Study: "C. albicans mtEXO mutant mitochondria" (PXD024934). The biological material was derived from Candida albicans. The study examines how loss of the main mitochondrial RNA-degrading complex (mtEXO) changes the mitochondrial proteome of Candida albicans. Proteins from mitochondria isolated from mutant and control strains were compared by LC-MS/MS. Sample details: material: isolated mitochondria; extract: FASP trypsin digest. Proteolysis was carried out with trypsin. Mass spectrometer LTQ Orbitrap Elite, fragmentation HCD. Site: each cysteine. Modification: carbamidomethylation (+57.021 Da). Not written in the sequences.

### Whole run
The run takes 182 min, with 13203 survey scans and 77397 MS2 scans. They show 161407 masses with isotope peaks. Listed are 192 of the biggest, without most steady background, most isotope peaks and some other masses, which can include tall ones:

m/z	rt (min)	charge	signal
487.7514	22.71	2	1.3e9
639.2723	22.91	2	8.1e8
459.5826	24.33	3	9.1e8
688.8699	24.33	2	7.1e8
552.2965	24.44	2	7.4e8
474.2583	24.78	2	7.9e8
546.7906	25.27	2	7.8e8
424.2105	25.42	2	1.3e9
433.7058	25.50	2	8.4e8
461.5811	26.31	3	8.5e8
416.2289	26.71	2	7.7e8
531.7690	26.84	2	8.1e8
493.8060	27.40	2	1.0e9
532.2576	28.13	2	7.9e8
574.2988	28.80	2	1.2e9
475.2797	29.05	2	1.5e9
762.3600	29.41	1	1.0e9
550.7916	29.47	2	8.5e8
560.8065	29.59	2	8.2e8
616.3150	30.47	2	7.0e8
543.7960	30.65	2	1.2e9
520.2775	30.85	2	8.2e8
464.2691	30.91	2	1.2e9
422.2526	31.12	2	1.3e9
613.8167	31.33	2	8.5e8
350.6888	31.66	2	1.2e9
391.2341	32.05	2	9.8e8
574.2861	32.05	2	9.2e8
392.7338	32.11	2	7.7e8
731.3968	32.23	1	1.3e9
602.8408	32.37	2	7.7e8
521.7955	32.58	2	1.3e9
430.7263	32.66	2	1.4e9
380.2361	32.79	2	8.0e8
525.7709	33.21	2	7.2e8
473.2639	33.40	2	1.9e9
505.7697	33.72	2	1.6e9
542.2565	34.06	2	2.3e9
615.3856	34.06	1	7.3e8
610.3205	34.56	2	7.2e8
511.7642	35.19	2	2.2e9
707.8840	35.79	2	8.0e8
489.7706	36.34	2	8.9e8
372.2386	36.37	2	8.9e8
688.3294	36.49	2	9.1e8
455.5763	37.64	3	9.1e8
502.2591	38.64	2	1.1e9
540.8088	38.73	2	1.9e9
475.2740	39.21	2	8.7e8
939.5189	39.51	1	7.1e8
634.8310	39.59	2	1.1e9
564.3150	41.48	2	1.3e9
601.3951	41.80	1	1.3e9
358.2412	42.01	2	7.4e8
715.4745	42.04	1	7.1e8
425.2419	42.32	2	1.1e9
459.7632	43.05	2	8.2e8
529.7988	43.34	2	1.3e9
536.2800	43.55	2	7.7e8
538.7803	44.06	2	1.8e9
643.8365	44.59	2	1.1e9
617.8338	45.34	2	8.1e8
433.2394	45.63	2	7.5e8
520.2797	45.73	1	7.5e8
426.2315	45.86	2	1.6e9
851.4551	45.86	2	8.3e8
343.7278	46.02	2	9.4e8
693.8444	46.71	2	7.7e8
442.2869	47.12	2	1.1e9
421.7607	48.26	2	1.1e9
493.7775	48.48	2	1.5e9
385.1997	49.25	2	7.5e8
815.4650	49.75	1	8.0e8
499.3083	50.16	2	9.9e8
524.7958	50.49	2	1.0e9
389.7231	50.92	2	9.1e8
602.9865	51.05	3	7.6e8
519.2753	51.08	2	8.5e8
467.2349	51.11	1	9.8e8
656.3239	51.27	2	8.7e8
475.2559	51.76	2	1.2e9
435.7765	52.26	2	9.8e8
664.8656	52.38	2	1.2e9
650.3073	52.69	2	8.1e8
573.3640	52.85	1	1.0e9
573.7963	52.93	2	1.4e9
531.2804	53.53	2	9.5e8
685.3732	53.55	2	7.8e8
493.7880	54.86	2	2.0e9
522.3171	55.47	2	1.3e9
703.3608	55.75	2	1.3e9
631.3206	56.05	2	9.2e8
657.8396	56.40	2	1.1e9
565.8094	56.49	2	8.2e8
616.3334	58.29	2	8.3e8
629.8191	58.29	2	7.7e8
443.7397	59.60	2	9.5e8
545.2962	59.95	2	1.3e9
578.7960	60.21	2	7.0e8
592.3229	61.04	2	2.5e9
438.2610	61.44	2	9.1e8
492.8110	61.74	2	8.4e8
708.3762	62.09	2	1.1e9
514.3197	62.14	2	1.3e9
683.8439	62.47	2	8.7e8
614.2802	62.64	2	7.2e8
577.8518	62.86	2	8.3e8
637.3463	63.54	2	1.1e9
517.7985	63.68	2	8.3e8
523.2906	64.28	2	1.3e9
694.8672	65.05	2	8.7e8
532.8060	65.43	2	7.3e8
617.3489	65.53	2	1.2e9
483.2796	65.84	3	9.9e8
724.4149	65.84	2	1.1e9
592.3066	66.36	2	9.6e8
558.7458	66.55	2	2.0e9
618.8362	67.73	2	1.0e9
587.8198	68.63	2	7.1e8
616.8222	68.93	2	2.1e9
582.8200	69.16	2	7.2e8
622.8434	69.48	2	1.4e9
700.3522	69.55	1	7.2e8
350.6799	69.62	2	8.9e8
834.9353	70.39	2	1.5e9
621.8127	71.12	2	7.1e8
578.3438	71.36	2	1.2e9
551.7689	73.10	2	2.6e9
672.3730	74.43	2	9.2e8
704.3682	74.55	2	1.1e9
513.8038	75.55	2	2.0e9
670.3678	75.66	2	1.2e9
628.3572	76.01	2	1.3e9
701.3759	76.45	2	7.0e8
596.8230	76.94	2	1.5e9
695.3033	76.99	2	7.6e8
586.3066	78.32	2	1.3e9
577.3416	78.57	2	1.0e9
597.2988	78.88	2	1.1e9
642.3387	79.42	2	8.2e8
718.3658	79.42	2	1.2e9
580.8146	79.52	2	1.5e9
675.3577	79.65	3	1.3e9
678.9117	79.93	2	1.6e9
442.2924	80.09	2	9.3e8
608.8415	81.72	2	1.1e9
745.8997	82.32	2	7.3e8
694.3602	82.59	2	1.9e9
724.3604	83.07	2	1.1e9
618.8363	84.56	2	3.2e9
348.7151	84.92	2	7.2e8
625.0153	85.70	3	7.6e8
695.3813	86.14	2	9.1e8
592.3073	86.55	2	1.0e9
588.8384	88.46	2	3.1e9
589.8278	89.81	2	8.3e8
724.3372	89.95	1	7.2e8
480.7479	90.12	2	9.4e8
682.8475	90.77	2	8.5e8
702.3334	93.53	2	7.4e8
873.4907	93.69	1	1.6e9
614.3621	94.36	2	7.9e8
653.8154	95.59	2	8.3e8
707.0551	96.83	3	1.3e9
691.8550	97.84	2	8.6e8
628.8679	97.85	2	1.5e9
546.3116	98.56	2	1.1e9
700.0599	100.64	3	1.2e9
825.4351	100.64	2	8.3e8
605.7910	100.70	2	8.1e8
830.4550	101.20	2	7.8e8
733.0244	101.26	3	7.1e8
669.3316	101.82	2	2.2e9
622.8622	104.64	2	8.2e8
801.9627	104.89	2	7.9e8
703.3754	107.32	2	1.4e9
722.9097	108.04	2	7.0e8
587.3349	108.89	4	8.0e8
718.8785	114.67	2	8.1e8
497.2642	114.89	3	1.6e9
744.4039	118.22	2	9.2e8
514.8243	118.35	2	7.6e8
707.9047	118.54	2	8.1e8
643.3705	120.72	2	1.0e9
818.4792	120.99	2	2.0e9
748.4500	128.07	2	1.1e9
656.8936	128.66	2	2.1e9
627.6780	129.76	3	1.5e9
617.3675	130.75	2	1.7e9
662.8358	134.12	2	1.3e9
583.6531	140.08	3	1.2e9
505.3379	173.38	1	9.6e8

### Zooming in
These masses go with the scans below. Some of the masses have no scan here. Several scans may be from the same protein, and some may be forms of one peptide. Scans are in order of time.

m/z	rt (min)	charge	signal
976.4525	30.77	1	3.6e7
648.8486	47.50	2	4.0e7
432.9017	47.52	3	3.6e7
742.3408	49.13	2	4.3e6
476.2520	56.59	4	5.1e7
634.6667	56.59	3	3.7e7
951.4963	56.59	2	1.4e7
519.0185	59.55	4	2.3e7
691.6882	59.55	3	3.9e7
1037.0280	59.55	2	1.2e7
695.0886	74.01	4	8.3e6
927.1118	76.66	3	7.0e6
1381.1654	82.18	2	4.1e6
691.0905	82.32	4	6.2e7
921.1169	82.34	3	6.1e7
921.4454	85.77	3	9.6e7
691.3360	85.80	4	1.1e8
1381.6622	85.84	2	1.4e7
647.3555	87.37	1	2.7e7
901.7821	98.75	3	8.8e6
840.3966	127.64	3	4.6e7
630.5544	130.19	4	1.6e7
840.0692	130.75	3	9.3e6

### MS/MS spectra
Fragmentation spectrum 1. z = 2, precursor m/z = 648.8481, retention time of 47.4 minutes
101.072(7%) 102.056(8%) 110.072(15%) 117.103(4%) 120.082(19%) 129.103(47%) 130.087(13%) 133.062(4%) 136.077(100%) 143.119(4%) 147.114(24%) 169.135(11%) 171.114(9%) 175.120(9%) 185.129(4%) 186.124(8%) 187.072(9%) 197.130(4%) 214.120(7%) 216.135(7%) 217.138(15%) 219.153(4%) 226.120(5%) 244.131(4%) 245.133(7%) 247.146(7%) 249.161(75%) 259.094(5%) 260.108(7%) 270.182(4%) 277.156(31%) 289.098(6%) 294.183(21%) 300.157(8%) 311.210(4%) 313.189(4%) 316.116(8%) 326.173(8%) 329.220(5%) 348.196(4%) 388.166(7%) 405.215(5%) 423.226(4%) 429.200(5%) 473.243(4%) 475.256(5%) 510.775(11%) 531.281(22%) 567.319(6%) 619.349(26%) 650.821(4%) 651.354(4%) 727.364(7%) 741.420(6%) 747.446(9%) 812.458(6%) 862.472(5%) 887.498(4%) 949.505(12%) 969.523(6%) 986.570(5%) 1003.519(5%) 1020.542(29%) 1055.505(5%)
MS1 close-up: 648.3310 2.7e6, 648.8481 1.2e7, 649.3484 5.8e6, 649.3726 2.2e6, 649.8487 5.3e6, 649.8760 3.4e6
Proposed peptide: YLASDKPVEFK
Probability correct: 99%
Next best: none
From: Peroxisomal catalase (CAT1, O13289)
Interpreted peaks: immonium Y = 136.077; a2 = 249.161; y1-H2O = 129.103; b2 = 277.156; y9 = 1020.542; y5 = 619.349; y1 = 147.114; y2 = 294.183; immonium F = 120.082; y1-NH3 = 130.087; y8 = 949.505; y9++ = 510.775; int PV-CO = 169.135; y6 = 747.446; int PVE = 326.173; immonium E = 102.056; int DK-CO = 216.135; y10++ = 567.319; y7 = 862.472; b9 = 1003.519; y3-H2O = 405.215; y8++ = 475.256; b3 = 348.196; y3 = 423.226; int DK = 244.131; int PV = 197.130; int PVEF = 473.243; int LA = 185.129

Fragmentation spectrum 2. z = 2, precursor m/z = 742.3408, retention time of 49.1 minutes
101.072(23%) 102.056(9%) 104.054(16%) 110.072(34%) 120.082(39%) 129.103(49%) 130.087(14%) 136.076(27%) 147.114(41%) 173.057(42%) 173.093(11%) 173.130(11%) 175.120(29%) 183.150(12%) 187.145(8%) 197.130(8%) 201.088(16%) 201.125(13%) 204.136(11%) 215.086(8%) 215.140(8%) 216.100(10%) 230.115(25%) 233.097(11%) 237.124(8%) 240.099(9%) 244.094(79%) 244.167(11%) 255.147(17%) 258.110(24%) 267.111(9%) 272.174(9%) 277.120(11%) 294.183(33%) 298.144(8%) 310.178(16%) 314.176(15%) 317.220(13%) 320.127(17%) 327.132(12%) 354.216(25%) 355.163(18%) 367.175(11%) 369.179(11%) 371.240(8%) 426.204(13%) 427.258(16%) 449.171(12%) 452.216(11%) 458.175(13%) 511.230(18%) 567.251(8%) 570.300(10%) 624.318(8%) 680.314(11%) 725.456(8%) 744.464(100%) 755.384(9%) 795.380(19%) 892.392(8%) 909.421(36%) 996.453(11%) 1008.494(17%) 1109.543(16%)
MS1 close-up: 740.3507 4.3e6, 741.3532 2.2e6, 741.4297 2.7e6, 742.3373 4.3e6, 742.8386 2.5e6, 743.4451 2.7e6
Proposed peptide: DGAMTVNGNLGSHPN
Probability correct: 99%
Next best: none
From: Peroxisomal catalase (CAT1, O13289)
Interpreted peaks: b3 = 244.094; b2 = 173.057; y9 = 909.421; immonium H = 110.072; y2 = 230.115; y8 = 795.380; y5 = 511.230; y10 = 1008.494; y11 = 1109.543; immonium M = 104.054; b5-H2O = 458.175; y3 = 367.175; a3 = 216.100; y9-NH3 = 892.392; y6 = 624.318

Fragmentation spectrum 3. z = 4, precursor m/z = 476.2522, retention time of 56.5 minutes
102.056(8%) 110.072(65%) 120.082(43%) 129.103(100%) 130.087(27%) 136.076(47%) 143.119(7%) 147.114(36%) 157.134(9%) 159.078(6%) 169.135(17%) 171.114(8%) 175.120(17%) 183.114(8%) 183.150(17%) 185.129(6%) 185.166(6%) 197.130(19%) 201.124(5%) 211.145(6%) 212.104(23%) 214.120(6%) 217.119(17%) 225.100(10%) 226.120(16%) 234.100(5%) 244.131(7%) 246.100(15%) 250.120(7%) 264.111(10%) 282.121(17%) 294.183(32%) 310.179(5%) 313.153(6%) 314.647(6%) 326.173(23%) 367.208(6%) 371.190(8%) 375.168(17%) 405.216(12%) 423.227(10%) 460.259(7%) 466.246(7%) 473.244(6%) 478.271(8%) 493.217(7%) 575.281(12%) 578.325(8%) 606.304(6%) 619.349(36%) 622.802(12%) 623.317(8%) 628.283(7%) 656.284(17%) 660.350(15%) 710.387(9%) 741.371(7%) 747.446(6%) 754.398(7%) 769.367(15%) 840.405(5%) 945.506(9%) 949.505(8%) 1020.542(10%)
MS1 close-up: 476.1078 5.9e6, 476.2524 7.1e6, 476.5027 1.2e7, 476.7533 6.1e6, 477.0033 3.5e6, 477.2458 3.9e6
Compared with scan 1, this peptide measures about 605.30 Da heavier. Recurring here: scan 1's y1, y2, y3, y5, y6, y8 and y9.
Proposed peptide: LGSHPNYLASDKPVEFK
Probability correct: 99%
Next best: none
From: Peroxisomal catalase (CAT1, O13289)
Interpreted peaks: y1-H2O = 129.103; immonium H = 110.072; immonium Y = 136.076; immonium F = 120.082; y5 = 619.349; y1 = 147.114; y2 = 294.183; y1-NH3 = 130.087; int PN = 212.104; int PVE = 326.173; int PV = 197.130; int PNY = 375.168; int PV-CO = 169.135; int GSH = 282.121; b7 = 769.367; y3-H2O = 405.216; y9 = 1020.542; int SH = 225.100; int GSH-H2O = 264.111; y3 = 423.227; int LA-CO = 157.134; b2 = 171.114; y8 = 949.505; immonium E = 102.056; a7 = 741.371; y13++ = 754.398; int DK = 244.131; y8-H2O++ = 466.246; a2 = 143.119; y6 = 747.446; int LA = 185.129; int PVEF = 473.244; b6 = 606.304; int AS = 159.078; y5++ = 310.179

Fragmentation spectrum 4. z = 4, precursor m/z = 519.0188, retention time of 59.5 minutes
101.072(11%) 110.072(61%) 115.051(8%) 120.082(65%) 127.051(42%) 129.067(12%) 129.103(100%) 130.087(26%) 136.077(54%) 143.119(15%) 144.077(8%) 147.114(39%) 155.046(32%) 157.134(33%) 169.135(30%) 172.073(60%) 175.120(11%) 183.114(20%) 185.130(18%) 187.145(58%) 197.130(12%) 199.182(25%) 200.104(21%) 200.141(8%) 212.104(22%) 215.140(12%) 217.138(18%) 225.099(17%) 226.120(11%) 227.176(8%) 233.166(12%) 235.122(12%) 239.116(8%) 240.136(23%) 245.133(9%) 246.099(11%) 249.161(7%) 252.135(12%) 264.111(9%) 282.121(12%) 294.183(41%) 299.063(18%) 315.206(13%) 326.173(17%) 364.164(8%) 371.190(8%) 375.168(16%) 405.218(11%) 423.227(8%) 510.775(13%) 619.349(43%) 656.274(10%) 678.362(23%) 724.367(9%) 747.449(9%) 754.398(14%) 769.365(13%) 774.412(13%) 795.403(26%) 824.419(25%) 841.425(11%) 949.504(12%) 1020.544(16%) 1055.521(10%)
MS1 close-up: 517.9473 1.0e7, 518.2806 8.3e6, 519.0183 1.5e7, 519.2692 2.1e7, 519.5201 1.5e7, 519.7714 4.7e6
Against scan 3, this peptide measures about 171.07 Da heavier. Shared peaks include that scan's y1, y2, y3, y5, y6, y8, y9 and y13++.
Proposed peptide: GNLGSHPNYLASDKPVEFK
Probability correct: 99%
Next best: none
From: Peroxisomal catalase (CAT1, O13289)
Interpreted peaks: y1-H2O = 129.103; immonium F = 120.082; immonium H = 110.072; b2 = 172.073; immonium Y = 136.077; y5 = 619.349; y2 = 294.183; y1 = 147.114; b2-NH3 = 155.046; y1-NH3 = 130.087; int PVE = 326.173; int PNY = 375.168; y9 = 1020.544; y13++ = 754.398; y9++ = 510.775; y8 = 949.504; int GSH = 282.121; y3-H2O = 405.218; int GSH-H2O = 264.111; y6 = 747.449; a2 = 144.077; y3 = 423.227

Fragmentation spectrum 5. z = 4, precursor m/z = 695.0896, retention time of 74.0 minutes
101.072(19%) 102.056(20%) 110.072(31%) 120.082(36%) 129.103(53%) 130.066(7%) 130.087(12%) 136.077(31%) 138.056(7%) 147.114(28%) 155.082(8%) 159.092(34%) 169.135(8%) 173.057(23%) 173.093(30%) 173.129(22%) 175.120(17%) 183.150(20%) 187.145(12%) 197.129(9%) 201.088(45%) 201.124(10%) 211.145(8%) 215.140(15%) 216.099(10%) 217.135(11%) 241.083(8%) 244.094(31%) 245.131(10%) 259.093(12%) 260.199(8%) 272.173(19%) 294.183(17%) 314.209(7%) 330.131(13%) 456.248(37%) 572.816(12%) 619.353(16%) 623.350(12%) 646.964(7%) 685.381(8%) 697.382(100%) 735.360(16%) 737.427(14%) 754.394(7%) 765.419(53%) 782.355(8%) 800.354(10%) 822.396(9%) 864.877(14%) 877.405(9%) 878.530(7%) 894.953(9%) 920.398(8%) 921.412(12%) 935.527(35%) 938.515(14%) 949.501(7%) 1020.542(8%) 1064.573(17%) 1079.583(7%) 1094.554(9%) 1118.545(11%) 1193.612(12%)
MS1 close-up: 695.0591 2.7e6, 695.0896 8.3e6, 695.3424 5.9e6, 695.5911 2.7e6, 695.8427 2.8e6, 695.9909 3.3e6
Relative to scan 4, the neutral mass is about 704.28 Da heavier. Shared peaks include that scan's y1, y2, y5, y8, y9 and y13++.
Proposed peptide: DGAM[+15.9949]TVNGNLGSHPNYLASDKPVEFK
Probability correct: 90%
Next best: none
From: Peroxisomal catalase (CAT1, O13289)
Interpreted peaks: y1-H2O = 129.103; immonium F = 120.082; immonium Y = 136.077; b3 = 244.094; immonium H = 110.072; y1 = 147.114; b2 = 173.057; immonium E = 102.056; y2 = 294.183; y5 = 619.353; y1-NH3 = 130.087; a3 = 216.099; y16++ = 894.953; y9 = 1020.542; y13++ = 754.394; y8 = 949.501

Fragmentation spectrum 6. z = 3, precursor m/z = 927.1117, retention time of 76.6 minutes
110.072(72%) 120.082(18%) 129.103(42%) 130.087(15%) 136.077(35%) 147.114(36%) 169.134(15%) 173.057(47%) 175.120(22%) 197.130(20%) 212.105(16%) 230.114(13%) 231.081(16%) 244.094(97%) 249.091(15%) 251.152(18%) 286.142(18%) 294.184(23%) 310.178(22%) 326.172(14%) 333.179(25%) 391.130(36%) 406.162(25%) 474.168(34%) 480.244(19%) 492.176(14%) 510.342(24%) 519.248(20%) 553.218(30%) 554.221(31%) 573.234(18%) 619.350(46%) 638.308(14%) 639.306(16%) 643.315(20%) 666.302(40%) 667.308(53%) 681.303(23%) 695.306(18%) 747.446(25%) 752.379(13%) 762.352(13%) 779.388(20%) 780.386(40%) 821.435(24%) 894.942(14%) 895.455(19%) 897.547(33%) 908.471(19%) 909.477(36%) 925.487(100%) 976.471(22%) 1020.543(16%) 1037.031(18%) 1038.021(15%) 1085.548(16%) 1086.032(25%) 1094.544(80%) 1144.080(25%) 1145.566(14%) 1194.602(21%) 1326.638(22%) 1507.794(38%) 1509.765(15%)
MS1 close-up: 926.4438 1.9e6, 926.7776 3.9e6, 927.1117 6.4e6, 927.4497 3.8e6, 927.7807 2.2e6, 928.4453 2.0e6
Proposed peptide: DGAM[+15.9949]TVN[+0.9840]GNLGSHPNYLASDKPVEFK with an M+1 precursor
Probability correct: 90%
Next best: none
From: Peroxisomal catalase (CAT1, O13289)
Interpreted peaks: b3 = 244.094; y20++ = 1094.544; immonium H = 110.072; b2 = 173.057; y5 = 619.350; y1-H2O = 129.103; y13 = 1507.794; y1 = 147.114; b4 = 391.130; immonium Y = 136.077; b5-H2O = 474.168; y20-NH3++ = 1086.032; y21++ = 1144.080; y6 = 747.446; y2 = 294.184; y5++ = 310.178; y22++ = 1194.602; int PV = 197.130; y19++ = 1037.031; b6-H2O = 573.234; immonium F = 120.082; int PN = 212.105; int M[+15.9949]T-H2O = 231.081; y20-H2O++ = 1085.548; y9 = 1020.543; int PV-CO = 169.134; int M[+15.9949]T = 249.091; y1-NH3 = 130.087; int PVE = 326.172; b5 = 492.176

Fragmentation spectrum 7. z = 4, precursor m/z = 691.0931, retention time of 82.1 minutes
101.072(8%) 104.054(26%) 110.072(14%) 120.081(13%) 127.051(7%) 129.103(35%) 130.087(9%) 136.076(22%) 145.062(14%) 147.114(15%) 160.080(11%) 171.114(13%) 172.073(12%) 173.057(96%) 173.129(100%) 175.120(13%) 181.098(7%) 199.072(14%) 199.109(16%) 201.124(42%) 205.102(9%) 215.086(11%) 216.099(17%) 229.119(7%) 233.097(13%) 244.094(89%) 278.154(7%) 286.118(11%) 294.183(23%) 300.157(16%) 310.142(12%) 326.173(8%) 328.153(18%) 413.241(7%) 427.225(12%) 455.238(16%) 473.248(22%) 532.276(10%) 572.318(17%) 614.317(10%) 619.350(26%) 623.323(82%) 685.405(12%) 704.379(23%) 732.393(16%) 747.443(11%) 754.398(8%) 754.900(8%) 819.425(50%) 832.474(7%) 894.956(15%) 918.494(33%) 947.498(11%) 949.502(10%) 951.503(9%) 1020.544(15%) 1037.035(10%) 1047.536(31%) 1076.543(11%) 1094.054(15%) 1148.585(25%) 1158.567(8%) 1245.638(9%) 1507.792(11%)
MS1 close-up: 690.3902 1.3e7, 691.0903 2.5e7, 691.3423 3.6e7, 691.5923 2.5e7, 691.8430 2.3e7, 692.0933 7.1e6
Relative to scan 5, this peptide measures about 15.99 Da lighter. The peaks in common include that scan's b3, y1, y2, y5, y8, y9, y13++ and y16++.
Proposed peptide: DGAMTVNGNLGSHPNYLASDKPVEFK
Probability correct: 99%
Next best: none
From: Peroxisomal catalase (CAT1, O13289)
Interpreted peaks: b2 = 173.057; b3 = 244.094; y1-H2O = 129.103; immonium M = 104.054; y5 = 619.350; y2 = 294.183; immonium Y = 136.076; a3 = 216.099; y1 = 147.114; y16++ = 894.956; y20++ = 1094.054; y9 = 1020.544; immonium H = 110.072; a2 = 145.062; immonium F = 120.081; y13 = 1507.792; y6 = 747.443; int NGN = 286.118; y8 = 949.502; y19++ = 1037.035; y1-NH3 = 130.087; y17++ = 951.503; int PVE = 326.173; y13++ isotope = 754.900; y13++ = 754.398

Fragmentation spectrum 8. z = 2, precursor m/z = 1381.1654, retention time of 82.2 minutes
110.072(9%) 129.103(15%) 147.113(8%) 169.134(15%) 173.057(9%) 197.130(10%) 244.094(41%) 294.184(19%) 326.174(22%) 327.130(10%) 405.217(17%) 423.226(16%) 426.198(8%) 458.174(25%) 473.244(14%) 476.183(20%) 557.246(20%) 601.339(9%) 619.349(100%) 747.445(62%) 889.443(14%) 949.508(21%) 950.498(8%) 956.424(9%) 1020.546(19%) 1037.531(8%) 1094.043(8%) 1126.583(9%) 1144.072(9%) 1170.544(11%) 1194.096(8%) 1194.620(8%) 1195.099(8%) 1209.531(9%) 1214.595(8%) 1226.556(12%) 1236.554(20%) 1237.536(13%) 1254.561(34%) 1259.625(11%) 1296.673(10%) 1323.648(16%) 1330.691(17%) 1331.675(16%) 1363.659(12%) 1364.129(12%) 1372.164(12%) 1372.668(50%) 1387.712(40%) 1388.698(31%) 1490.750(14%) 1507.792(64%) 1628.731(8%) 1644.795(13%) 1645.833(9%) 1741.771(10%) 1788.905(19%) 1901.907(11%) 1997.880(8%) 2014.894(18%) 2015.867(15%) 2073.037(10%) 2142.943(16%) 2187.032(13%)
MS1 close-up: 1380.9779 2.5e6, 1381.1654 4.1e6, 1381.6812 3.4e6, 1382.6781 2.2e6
The same neutral mass as scan 7, in a different charge state and at about the same time. Shared peaks include that scan's y1, y2, y5, y6, y8, y9, y13 and y20++.
Proposed peptide: DGAMTVNGNLGSHPNYLASDKPVEFK
Probability correct: 90%
Next best: none
From: Peroxisomal catalase (CAT1, O13289)
Interpreted peaks: y5 = 619.349; y13 = 1507.792; y6 = 747.445; parent-NH3++ = 1372.668; b3 = 244.094; b13 = 1254.561; b5-H2O = 458.174; int PVE = 326.174; y8 = 949.508; b6-H2O = 557.246; b5 = 476.183; b13-H2O = 1236.554; y9 = 1020.546; y16 = 1788.905; y2 = 294.184; b20 = 2014.894; y3-H2O = 405.217; y3 = 423.226; y25++ = 1323.648; y1-H2O = 129.103; int PV-CO = 169.134; int PVEF = 473.244; y13-NH3 = 1490.750; b13-NH3 = 1237.536; parent-H2O++ = 1372.164; a13 = 1226.556; y23++ = 1259.625; y11 = 1296.673; y19 = 2073.037; int PV = 197.130; b17 = 1741.771; y5-H2O = 601.339; immonium H = 110.072; b10-NH3 = 956.424; b2 = 173.057; y22++ = 1194.096; b16 = 1628.731; y20++ = 1094.043; y1 = 147.113; b20-NH3 = 1997.880

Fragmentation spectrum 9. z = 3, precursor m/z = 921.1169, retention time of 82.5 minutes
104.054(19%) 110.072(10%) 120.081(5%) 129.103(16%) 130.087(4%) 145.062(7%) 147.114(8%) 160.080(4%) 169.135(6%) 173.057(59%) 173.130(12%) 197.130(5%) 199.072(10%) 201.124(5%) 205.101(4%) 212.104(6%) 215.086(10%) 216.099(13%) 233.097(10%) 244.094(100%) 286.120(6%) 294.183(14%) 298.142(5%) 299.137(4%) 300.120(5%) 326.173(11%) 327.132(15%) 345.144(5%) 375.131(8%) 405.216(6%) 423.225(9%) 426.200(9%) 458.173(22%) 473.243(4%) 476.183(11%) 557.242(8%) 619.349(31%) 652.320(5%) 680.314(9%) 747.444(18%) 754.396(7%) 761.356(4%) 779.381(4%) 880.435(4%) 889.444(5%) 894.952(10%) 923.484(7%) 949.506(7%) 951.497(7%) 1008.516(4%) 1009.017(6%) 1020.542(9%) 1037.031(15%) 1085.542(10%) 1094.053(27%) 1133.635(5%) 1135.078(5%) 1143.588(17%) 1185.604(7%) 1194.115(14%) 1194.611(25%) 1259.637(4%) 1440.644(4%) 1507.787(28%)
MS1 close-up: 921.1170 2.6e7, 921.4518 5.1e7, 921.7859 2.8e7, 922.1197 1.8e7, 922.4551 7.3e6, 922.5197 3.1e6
The same neutral mass as scan 8, in a different charge state and at about the same time. Shared peaks include scan 8's y5, y6, y8, y9, y13, y20++, y22++ and y23++.
Proposed peptide: DGAMTVNGNLGSHPNYLASDKPVEFK
Probability correct: 99%
Next best: none
From: Peroxisomal catalase (CAT1, O13289)
Interpreted peaks: b3 = 244.094; b2 = 173.057; y5 = 619.349; y13 = 1507.787; y20++ = 1094.053; y22++ isotope = 1194.611; b5-H2O = 458.173; immonium M = 104.054; y6 = 747.444; y21++ = 1143.588; y1-H2O = 129.103; y19++ = 1037.031; y2 = 294.183; y22++ = 1194.115; a3 = 216.099; int TV-CO = 173.130; int PVE = 326.173; b5 = 476.183; immonium H = 110.072; int MT = 233.097; y20-NH3++ = 1085.542; y16++ = 894.952; int MT-H2O = 215.086; y3 = 423.225; y9 = 1020.542; b4 = 375.131; b6-H2O = 557.242; y1 = 147.114; a2 = 145.062; y17++ = 951.497; y22-NH3++ = 1185.604; y13++ = 754.396; y8 = 949.506; int PV-CO = 169.135; y3-H2O = 405.216; int PN = 212.104; y18++ isotope = 1009.017; y21-NH3++ = 1135.078; y10 = 1133.635; int TV = 201.124; immonium F = 120.081; int PV = 197.130; y23++ = 1259.637; y1-NH3 = 130.087; int PVEF = 473.243; y18++ = 1008.516; int MT-CO = 205.101

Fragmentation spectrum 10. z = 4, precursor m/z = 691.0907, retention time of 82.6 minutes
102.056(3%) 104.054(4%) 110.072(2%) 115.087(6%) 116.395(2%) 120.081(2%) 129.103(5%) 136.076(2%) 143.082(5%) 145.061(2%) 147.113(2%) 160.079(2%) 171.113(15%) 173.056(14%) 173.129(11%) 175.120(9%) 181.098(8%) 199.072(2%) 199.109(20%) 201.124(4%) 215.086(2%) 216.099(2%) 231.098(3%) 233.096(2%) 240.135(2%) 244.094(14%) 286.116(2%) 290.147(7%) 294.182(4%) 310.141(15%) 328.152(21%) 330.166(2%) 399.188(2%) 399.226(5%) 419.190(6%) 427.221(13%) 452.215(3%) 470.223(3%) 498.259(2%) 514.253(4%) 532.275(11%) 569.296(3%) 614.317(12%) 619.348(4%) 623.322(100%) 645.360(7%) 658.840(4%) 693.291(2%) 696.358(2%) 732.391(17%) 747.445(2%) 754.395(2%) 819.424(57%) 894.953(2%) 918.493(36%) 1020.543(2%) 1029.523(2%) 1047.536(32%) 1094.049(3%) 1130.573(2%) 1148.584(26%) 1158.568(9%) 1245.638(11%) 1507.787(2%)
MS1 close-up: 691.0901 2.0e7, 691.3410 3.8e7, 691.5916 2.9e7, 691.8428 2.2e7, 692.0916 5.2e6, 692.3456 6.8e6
Same neutral mass as scan 9, in a different charge state and at about the same time. Recurring here: that scan's y2, y5, y6, y9, y13, y13++, y16++ and y20++.
Proposed peptide: DGAMTVNGNLGSHPNYLASDKPVEFK
Probability correct: 90%
Next best: none
From: Peroxisomal catalase (CAT1, O13289)
Interpreted peaks: b2 = 173.056; b3 = 244.094; y1-H2O = 129.103; y5 = 619.348; y2 = 294.182; immonium M = 104.054; immonium E = 102.056; y20++ = 1094.049; immonium Y = 136.076; y1 = 147.113; y16++ = 894.953; a3 = 216.099; immonium H = 110.072; a2 = 145.061; y13 = 1507.787; y9 = 1020.543; immonium F = 120.081; y6 = 747.445; y13++ = 754.395

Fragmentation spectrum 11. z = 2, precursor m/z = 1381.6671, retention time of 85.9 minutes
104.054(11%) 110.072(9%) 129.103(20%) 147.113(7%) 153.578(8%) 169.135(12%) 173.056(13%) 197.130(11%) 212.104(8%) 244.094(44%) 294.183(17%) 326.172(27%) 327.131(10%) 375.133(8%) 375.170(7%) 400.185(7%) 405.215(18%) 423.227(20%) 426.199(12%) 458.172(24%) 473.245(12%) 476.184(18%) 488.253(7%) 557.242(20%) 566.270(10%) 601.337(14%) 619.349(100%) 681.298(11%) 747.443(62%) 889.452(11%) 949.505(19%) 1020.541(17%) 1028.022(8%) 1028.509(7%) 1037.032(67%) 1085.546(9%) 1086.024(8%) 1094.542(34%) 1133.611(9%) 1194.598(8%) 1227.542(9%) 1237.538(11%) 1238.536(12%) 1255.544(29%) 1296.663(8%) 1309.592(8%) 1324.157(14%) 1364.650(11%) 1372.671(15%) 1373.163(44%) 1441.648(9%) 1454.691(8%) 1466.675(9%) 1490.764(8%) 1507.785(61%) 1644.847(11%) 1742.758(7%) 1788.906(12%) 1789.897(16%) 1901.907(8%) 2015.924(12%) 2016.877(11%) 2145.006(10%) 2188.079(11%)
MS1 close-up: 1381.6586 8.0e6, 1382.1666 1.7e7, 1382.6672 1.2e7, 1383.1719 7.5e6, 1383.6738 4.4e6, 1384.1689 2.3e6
Compared with scan 7, this peptide measures about 0.98 Da heavier. Recurring here: that scan's y1, y2, y5, y6, y8, y9, y13 and y19++. Shifted by that mass, divided by the ion's charge: scan 7's y20++ to 1094.542.
Proposed peptide: DGAMTVN[+0.9840]GNLGSHPNYLASDKPVEFK
Probability correct: 95%
Next best: none
From: Peroxisomal catalase (CAT1, O13289)
Interpreted peaks: y5 = 619.349; y19++ = 1037.032; y6 = 747.443; y13 = 1507.785; parent-NH3++ = 1373.163; b3 = 244.094; y20++ = 1094.542; b13 = 1255.544; int PVE = 326.172; b5-H2O = 458.172; y3 = 423.227; b6-H2O = 557.242; y1-H2O = 129.103; y8 = 949.505; y3-H2O = 405.215; b5 = 476.184; y9 = 1020.541; y2 = 294.183; y16 isotope = 1789.897; parent-H2O++ = 1372.671; y25++ = 1324.157; y5-H2O = 601.337; b2 = 173.056; y16 = 1788.906; b13-H2O isotope = 1238.536; int PVEF = 473.245; int PV-CO = 169.135; int PV = 197.130; b13-H2O = 1237.538; y20 = 2188.079; y14 = 1644.847; immonium M = 104.054; immonium H = 110.072; a13 = 1227.542; y20-H2O++ = 1085.546; y19-H2O++ = 1028.022; b4 = 375.133; int PN = 212.104; y22++ = 1194.598; y20-NH3++ = 1086.024; y13-NH3 = 1490.764; int PNY = 375.170; y19-NH3++ = 1028.509; int PNYL = 488.253; y1 = 147.113; int N[+0.9840]GNL = 400.185

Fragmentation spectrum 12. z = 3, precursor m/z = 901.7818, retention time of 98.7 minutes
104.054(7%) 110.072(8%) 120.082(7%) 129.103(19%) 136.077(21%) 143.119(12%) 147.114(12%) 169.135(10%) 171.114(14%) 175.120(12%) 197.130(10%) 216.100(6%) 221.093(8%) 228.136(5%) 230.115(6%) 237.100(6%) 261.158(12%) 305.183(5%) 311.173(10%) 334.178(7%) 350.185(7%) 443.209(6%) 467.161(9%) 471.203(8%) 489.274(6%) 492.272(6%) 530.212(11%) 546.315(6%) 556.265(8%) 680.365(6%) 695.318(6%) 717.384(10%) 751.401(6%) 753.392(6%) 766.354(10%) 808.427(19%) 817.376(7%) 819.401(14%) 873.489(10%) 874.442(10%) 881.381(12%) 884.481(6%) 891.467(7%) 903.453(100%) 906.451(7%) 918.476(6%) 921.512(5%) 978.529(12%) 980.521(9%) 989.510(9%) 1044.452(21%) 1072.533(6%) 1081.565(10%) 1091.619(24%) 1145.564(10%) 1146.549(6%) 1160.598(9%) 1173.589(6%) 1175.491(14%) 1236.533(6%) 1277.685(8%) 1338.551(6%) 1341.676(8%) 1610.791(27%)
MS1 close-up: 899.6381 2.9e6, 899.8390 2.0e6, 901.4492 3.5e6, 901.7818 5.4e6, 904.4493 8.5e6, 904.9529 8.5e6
Proposed peptide: LGTNYTQIPVNCPVTGAVFNPHM[+15.9949]R with an M+1 precursor
Probability correct: 90%
Next best: none
From: Peroxisomal catalase (CAT1, O13289)
Interpreted peaks: immonium Y = 136.077; b2 = 171.114; y1 = 175.120; a2 = 143.119; b8-NH3 = 874.442; y10-CH4SO = 1081.565; y10 = 1145.564; int PVN = 311.173; immonium H = 110.072; y4 = 556.265; y12 = 1341.676; y12-CH4SO = 1277.685; int PVNC = 471.203; y16++ = 906.451; immonium F = 120.082; y6 = 817.376; b8 = 891.467; immonium M = 104.054; y3++ = 230.115; y4-CH4SO = 492.272; int GAV = 228.136

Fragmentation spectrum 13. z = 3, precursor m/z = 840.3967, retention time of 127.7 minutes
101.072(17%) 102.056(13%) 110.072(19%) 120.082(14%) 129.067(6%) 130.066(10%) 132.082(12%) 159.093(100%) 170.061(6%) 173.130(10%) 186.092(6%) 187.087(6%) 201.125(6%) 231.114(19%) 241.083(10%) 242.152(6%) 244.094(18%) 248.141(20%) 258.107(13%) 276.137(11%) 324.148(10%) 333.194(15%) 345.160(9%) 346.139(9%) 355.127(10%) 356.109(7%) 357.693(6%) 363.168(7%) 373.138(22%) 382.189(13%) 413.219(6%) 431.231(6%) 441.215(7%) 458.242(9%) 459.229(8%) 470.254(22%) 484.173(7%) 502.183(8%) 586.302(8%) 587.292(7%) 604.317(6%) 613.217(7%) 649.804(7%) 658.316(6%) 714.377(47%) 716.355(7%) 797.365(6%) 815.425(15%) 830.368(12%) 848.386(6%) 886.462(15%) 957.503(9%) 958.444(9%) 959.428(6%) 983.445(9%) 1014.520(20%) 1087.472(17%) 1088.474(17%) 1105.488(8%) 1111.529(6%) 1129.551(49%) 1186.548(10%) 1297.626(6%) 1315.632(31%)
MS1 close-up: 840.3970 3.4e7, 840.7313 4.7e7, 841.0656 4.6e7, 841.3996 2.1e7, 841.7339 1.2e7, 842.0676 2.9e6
Proposed peptide: QFSLQEDQEVWN[+0.9840]GAATPFHWK
Probability correct: 99%
Next best: none
From: Peroxisomal catalase (CAT1, O13289)
Interpreted peaks: immonium W = 159.093; y10 = 1129.551; y5 = 714.377; y11 = 1315.632; int QED = 373.138; y3 = 470.254; a2 = 248.141; y9 = 1014.520; immonium H = 110.072; int DQ = 244.094; b9-H2O isotope = 1088.474; a1 = 101.072; b9-H2O = 1087.472; y6 = 815.425; y2 = 333.194; y7 = 886.462; immonium F = 120.082; immonium E = 102.056; int PFH = 382.189; b7-H2O = 830.368; b2 = 276.137; int SL-CO = 173.130; b10-H2O = 1186.548; int QED-H2O = 355.127; int HW = 324.148; y8 = 957.503; b3-NH3 = 346.139; y16++ = 958.444; b3-H2O = 345.160; b4-H2O = 458.242; b4-NH3 = 459.229; int EDQE = 502.183; b9 = 1105.488; b5-H2O = 586.302; b3 = 363.168; y11-NH3++ = 649.804; b5-NH3 = 587.292; b7 = 848.386; int SL = 201.125; b5 = 604.317; y5++ = 357.693; y11++ = 658.316; y11-H2O = 1297.626; int LQ = 242.152; int GA = 129.067

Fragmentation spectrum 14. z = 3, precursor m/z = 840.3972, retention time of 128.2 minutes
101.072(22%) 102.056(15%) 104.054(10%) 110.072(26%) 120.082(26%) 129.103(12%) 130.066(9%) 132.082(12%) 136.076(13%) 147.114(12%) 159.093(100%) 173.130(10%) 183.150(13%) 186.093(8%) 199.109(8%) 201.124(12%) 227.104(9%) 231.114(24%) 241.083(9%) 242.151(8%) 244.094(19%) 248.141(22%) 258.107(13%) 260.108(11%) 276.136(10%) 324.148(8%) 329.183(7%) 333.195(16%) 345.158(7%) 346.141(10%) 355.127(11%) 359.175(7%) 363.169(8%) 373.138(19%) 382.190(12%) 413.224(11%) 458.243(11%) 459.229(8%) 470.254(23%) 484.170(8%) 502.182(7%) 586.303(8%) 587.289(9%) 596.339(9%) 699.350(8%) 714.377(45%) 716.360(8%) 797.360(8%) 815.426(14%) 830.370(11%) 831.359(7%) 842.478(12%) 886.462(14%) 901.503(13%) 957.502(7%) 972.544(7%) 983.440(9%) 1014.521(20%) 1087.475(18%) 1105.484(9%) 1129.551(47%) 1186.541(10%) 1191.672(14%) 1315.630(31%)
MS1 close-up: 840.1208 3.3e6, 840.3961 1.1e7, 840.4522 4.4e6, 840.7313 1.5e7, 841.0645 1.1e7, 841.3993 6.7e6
Same precursor as scan 13. The peaks in common include scan 13's y3, y5, y6, y7, y8, y9, y10 and y11.
Proposed peptide: QFSLQEDQEVWN[+0.9840]GAATPFHWK
Probability correct: 99%
Next best: none
From: Peroxisomal catalase (CAT1, O13289)
Interpreted peaks: immonium W = 159.093; y10 = 1129.551; y5 = 714.377; y11 = 1315.630; immonium H = 110.072; immonium F = 120.082; y3 = 470.254; a1 = 101.072; a2 = 248.141; y9 = 1014.521; int DQ = 244.094; int QED = 373.138; b9-H2O = 1087.475; y2 = 333.195; immonium E = 102.056; y7 = 886.462; y6 = 815.426; y1 = 147.114; int PFH = 382.190; y1-H2O = 129.103; int SL = 201.124; b4-H2O = 458.243; int QED-H2O = 355.127; b7-H2O = 830.370; b2 = 276.136; b10-H2O = 1186.541; int SL-CO = 173.130; b3-NH3 = 346.141; b9 = 1105.484; b5-NH3 = 587.289; b4-NH3 = 459.229; b3 = 363.169; b5-H2O = 586.303; int LQ = 242.151; int HW = 324.148; int TP = 199.109; y8 = 957.502; b3-H2O = 345.158; b7-NH3 = 831.359; int SLQ = 329.183; int EDQE = 502.182

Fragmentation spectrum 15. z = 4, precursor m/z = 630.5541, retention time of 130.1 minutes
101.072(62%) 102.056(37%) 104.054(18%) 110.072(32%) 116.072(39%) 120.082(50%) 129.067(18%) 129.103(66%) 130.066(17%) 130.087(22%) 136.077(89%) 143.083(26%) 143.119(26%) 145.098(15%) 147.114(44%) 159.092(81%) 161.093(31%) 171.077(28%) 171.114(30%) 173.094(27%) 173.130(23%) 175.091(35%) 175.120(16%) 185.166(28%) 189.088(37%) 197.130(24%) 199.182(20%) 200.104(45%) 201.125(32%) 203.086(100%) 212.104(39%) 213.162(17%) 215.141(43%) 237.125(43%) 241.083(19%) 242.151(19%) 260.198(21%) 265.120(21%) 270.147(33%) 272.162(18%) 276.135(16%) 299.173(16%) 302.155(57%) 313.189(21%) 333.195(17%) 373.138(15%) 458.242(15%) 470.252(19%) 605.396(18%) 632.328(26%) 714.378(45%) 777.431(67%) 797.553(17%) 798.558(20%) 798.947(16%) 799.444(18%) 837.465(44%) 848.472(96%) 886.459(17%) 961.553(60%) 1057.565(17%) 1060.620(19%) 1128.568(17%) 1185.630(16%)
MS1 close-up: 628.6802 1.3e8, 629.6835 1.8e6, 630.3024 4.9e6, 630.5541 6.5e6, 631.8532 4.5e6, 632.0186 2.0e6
Proposed peptide: QFSLQEDQEVWNGAATPFHWK with an M+1 precursor
Probability correct: 90%
Next best: none
From: Peroxisomal catalase (CAT1, O13289)
Interpreted peaks: immonium W = 159.092; y1-H2O = 129.103; a1 = 101.072; immonium F = 120.082; int GAA = 200.104; y5 = 714.378; y1 = 147.114; immonium E = 102.056; int ATP = 270.147; immonium H = 110.072; y1-NH3 = 130.087; y3 = 470.252; y7 = 886.459; y10 = 1128.568; y2 = 333.195; b2 = 276.135; b4-H2O = 458.242; int QED = 373.138

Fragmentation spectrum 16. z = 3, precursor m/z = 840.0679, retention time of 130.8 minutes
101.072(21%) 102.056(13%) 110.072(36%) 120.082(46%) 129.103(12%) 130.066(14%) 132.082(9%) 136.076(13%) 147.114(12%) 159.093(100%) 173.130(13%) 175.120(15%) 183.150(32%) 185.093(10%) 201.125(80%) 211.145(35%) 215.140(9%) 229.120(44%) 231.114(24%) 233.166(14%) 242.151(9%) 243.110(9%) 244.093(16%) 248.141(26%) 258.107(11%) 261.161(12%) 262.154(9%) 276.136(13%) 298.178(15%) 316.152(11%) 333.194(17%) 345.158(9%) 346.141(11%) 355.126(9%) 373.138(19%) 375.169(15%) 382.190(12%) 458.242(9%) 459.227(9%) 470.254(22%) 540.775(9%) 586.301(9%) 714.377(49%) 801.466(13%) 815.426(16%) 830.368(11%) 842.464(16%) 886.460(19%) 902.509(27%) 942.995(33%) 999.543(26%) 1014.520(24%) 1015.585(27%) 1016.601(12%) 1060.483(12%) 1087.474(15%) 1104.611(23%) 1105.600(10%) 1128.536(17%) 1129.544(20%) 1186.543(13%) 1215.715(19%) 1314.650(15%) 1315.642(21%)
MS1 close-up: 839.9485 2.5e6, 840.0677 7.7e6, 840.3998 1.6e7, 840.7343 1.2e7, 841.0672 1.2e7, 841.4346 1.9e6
Relative to scan 13, this peptide measures about 0.99 Da lighter. Recurring here: scan 13's b2, y2, y3, y5, y6, y7 and y9. Shifted by that mass: that scan's y11 to 1314.650.
Proposed peptide: QFSLQEDQEVWNGAATPFHWK
Probability correct: 99%
Next best: none
From: Peroxisomal catalase (CAT1, O13289)
Interpreted peaks: immonium W = 159.093; int SL = 201.125; y5 = 714.377; immonium F = 120.082; int EV = 229.120; immonium H = 110.072; a2 = 248.141; y9 = 1014.520; y3 = 470.254; y11 isotope = 1315.642; a1 = 101.072; y7 = 886.460; int QED = 373.138; y2 = 333.194; y6 = 815.426; int DQ = 244.093; b9-H2O = 1087.474; y11 = 1314.650; b2 = 276.136; b20++ = 1186.543; int SL-CO = 173.130; immonium E = 102.056; y1-H2O = 129.103; y1 = 147.114; int PFH = 382.190; b3-NH3 = 346.141; b7-H2O = 830.368; b4-NH3 = 459.227; b4-H2O = 458.242; int LQ = 242.151; b3-H2O = 345.158; int NGA = 243.110; b5-H2O = 586.301; int QED-H2O = 355.126

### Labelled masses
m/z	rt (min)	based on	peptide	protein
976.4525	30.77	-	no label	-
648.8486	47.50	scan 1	YLASDKPVEFK	CAT1
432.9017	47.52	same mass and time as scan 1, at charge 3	YLASDKPVEFK	CAT1
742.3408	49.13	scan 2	DGAMTVNGNLGSHPN	CAT1
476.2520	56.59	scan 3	LGSHPNYLASDKPVEFK	CAT1
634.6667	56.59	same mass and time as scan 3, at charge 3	LGSHPNYLASDKPVEFK	CAT1
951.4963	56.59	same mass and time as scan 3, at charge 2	LGSHPNYLASDKPVEFK	CAT1
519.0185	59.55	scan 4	GNLGSHPNYLASDKPVEFK	CAT1
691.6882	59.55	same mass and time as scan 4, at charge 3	GNLGSHPNYLASDKPVEFK	CAT1
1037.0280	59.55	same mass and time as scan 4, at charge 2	GNLGSHPNYLASDKPVEFK	CAT1
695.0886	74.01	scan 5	DGAM[+15.9949]TVNGNLGSHPNYLASDKPVEFK	CAT1
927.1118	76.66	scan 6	DGAM[+15.9949]TVN[+0.9840]GNLGSHPNYLASDKPVEFK with an M+1 precursor	CAT1
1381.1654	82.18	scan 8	DGAMTVNGNLGSHPNYLASDKPVEFK	CAT1
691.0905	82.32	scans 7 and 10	DGAMTVNGNLGSHPNYLASDKPVEFK	CAT1
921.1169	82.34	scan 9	DGAMTVNGNLGSHPNYLASDKPVEFK	CAT1
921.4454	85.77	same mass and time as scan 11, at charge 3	DGAMTVN[+0.9840]GNLGSHPNYLASDKPVEFK	CAT1
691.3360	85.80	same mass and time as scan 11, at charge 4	DGAMTVN[+0.9840]GNLGSHPNYLASDKPVEFK	CAT1
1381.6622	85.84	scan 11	DGAMTVN[+0.9840]GNLGSHPNYLASDKPVEFK	CAT1
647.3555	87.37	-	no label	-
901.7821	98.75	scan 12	LGTNYTQIPVNCPVTGAVFNPHM[+15.9949]R with an M+1 precursor	CAT1
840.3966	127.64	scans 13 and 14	QFSLQEDQEVWN[+0.9840]GAATPFHWK	CAT1
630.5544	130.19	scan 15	QFSLQEDQEVWNGAATPFHWK with an M+1 precursor	CAT1
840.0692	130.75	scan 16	QFSLQEDQEVWNGAATPFHWK	CAT1

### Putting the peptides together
- Scans 1, 2, 3, 4, 5, 6, 7, 8, 9, 10, 11, 12, 13, 14, 15 and 16: 7 peptides of Peroxisomal catalase (CAT1, O13289). These scans cover residues 344-414 of its 485 residues.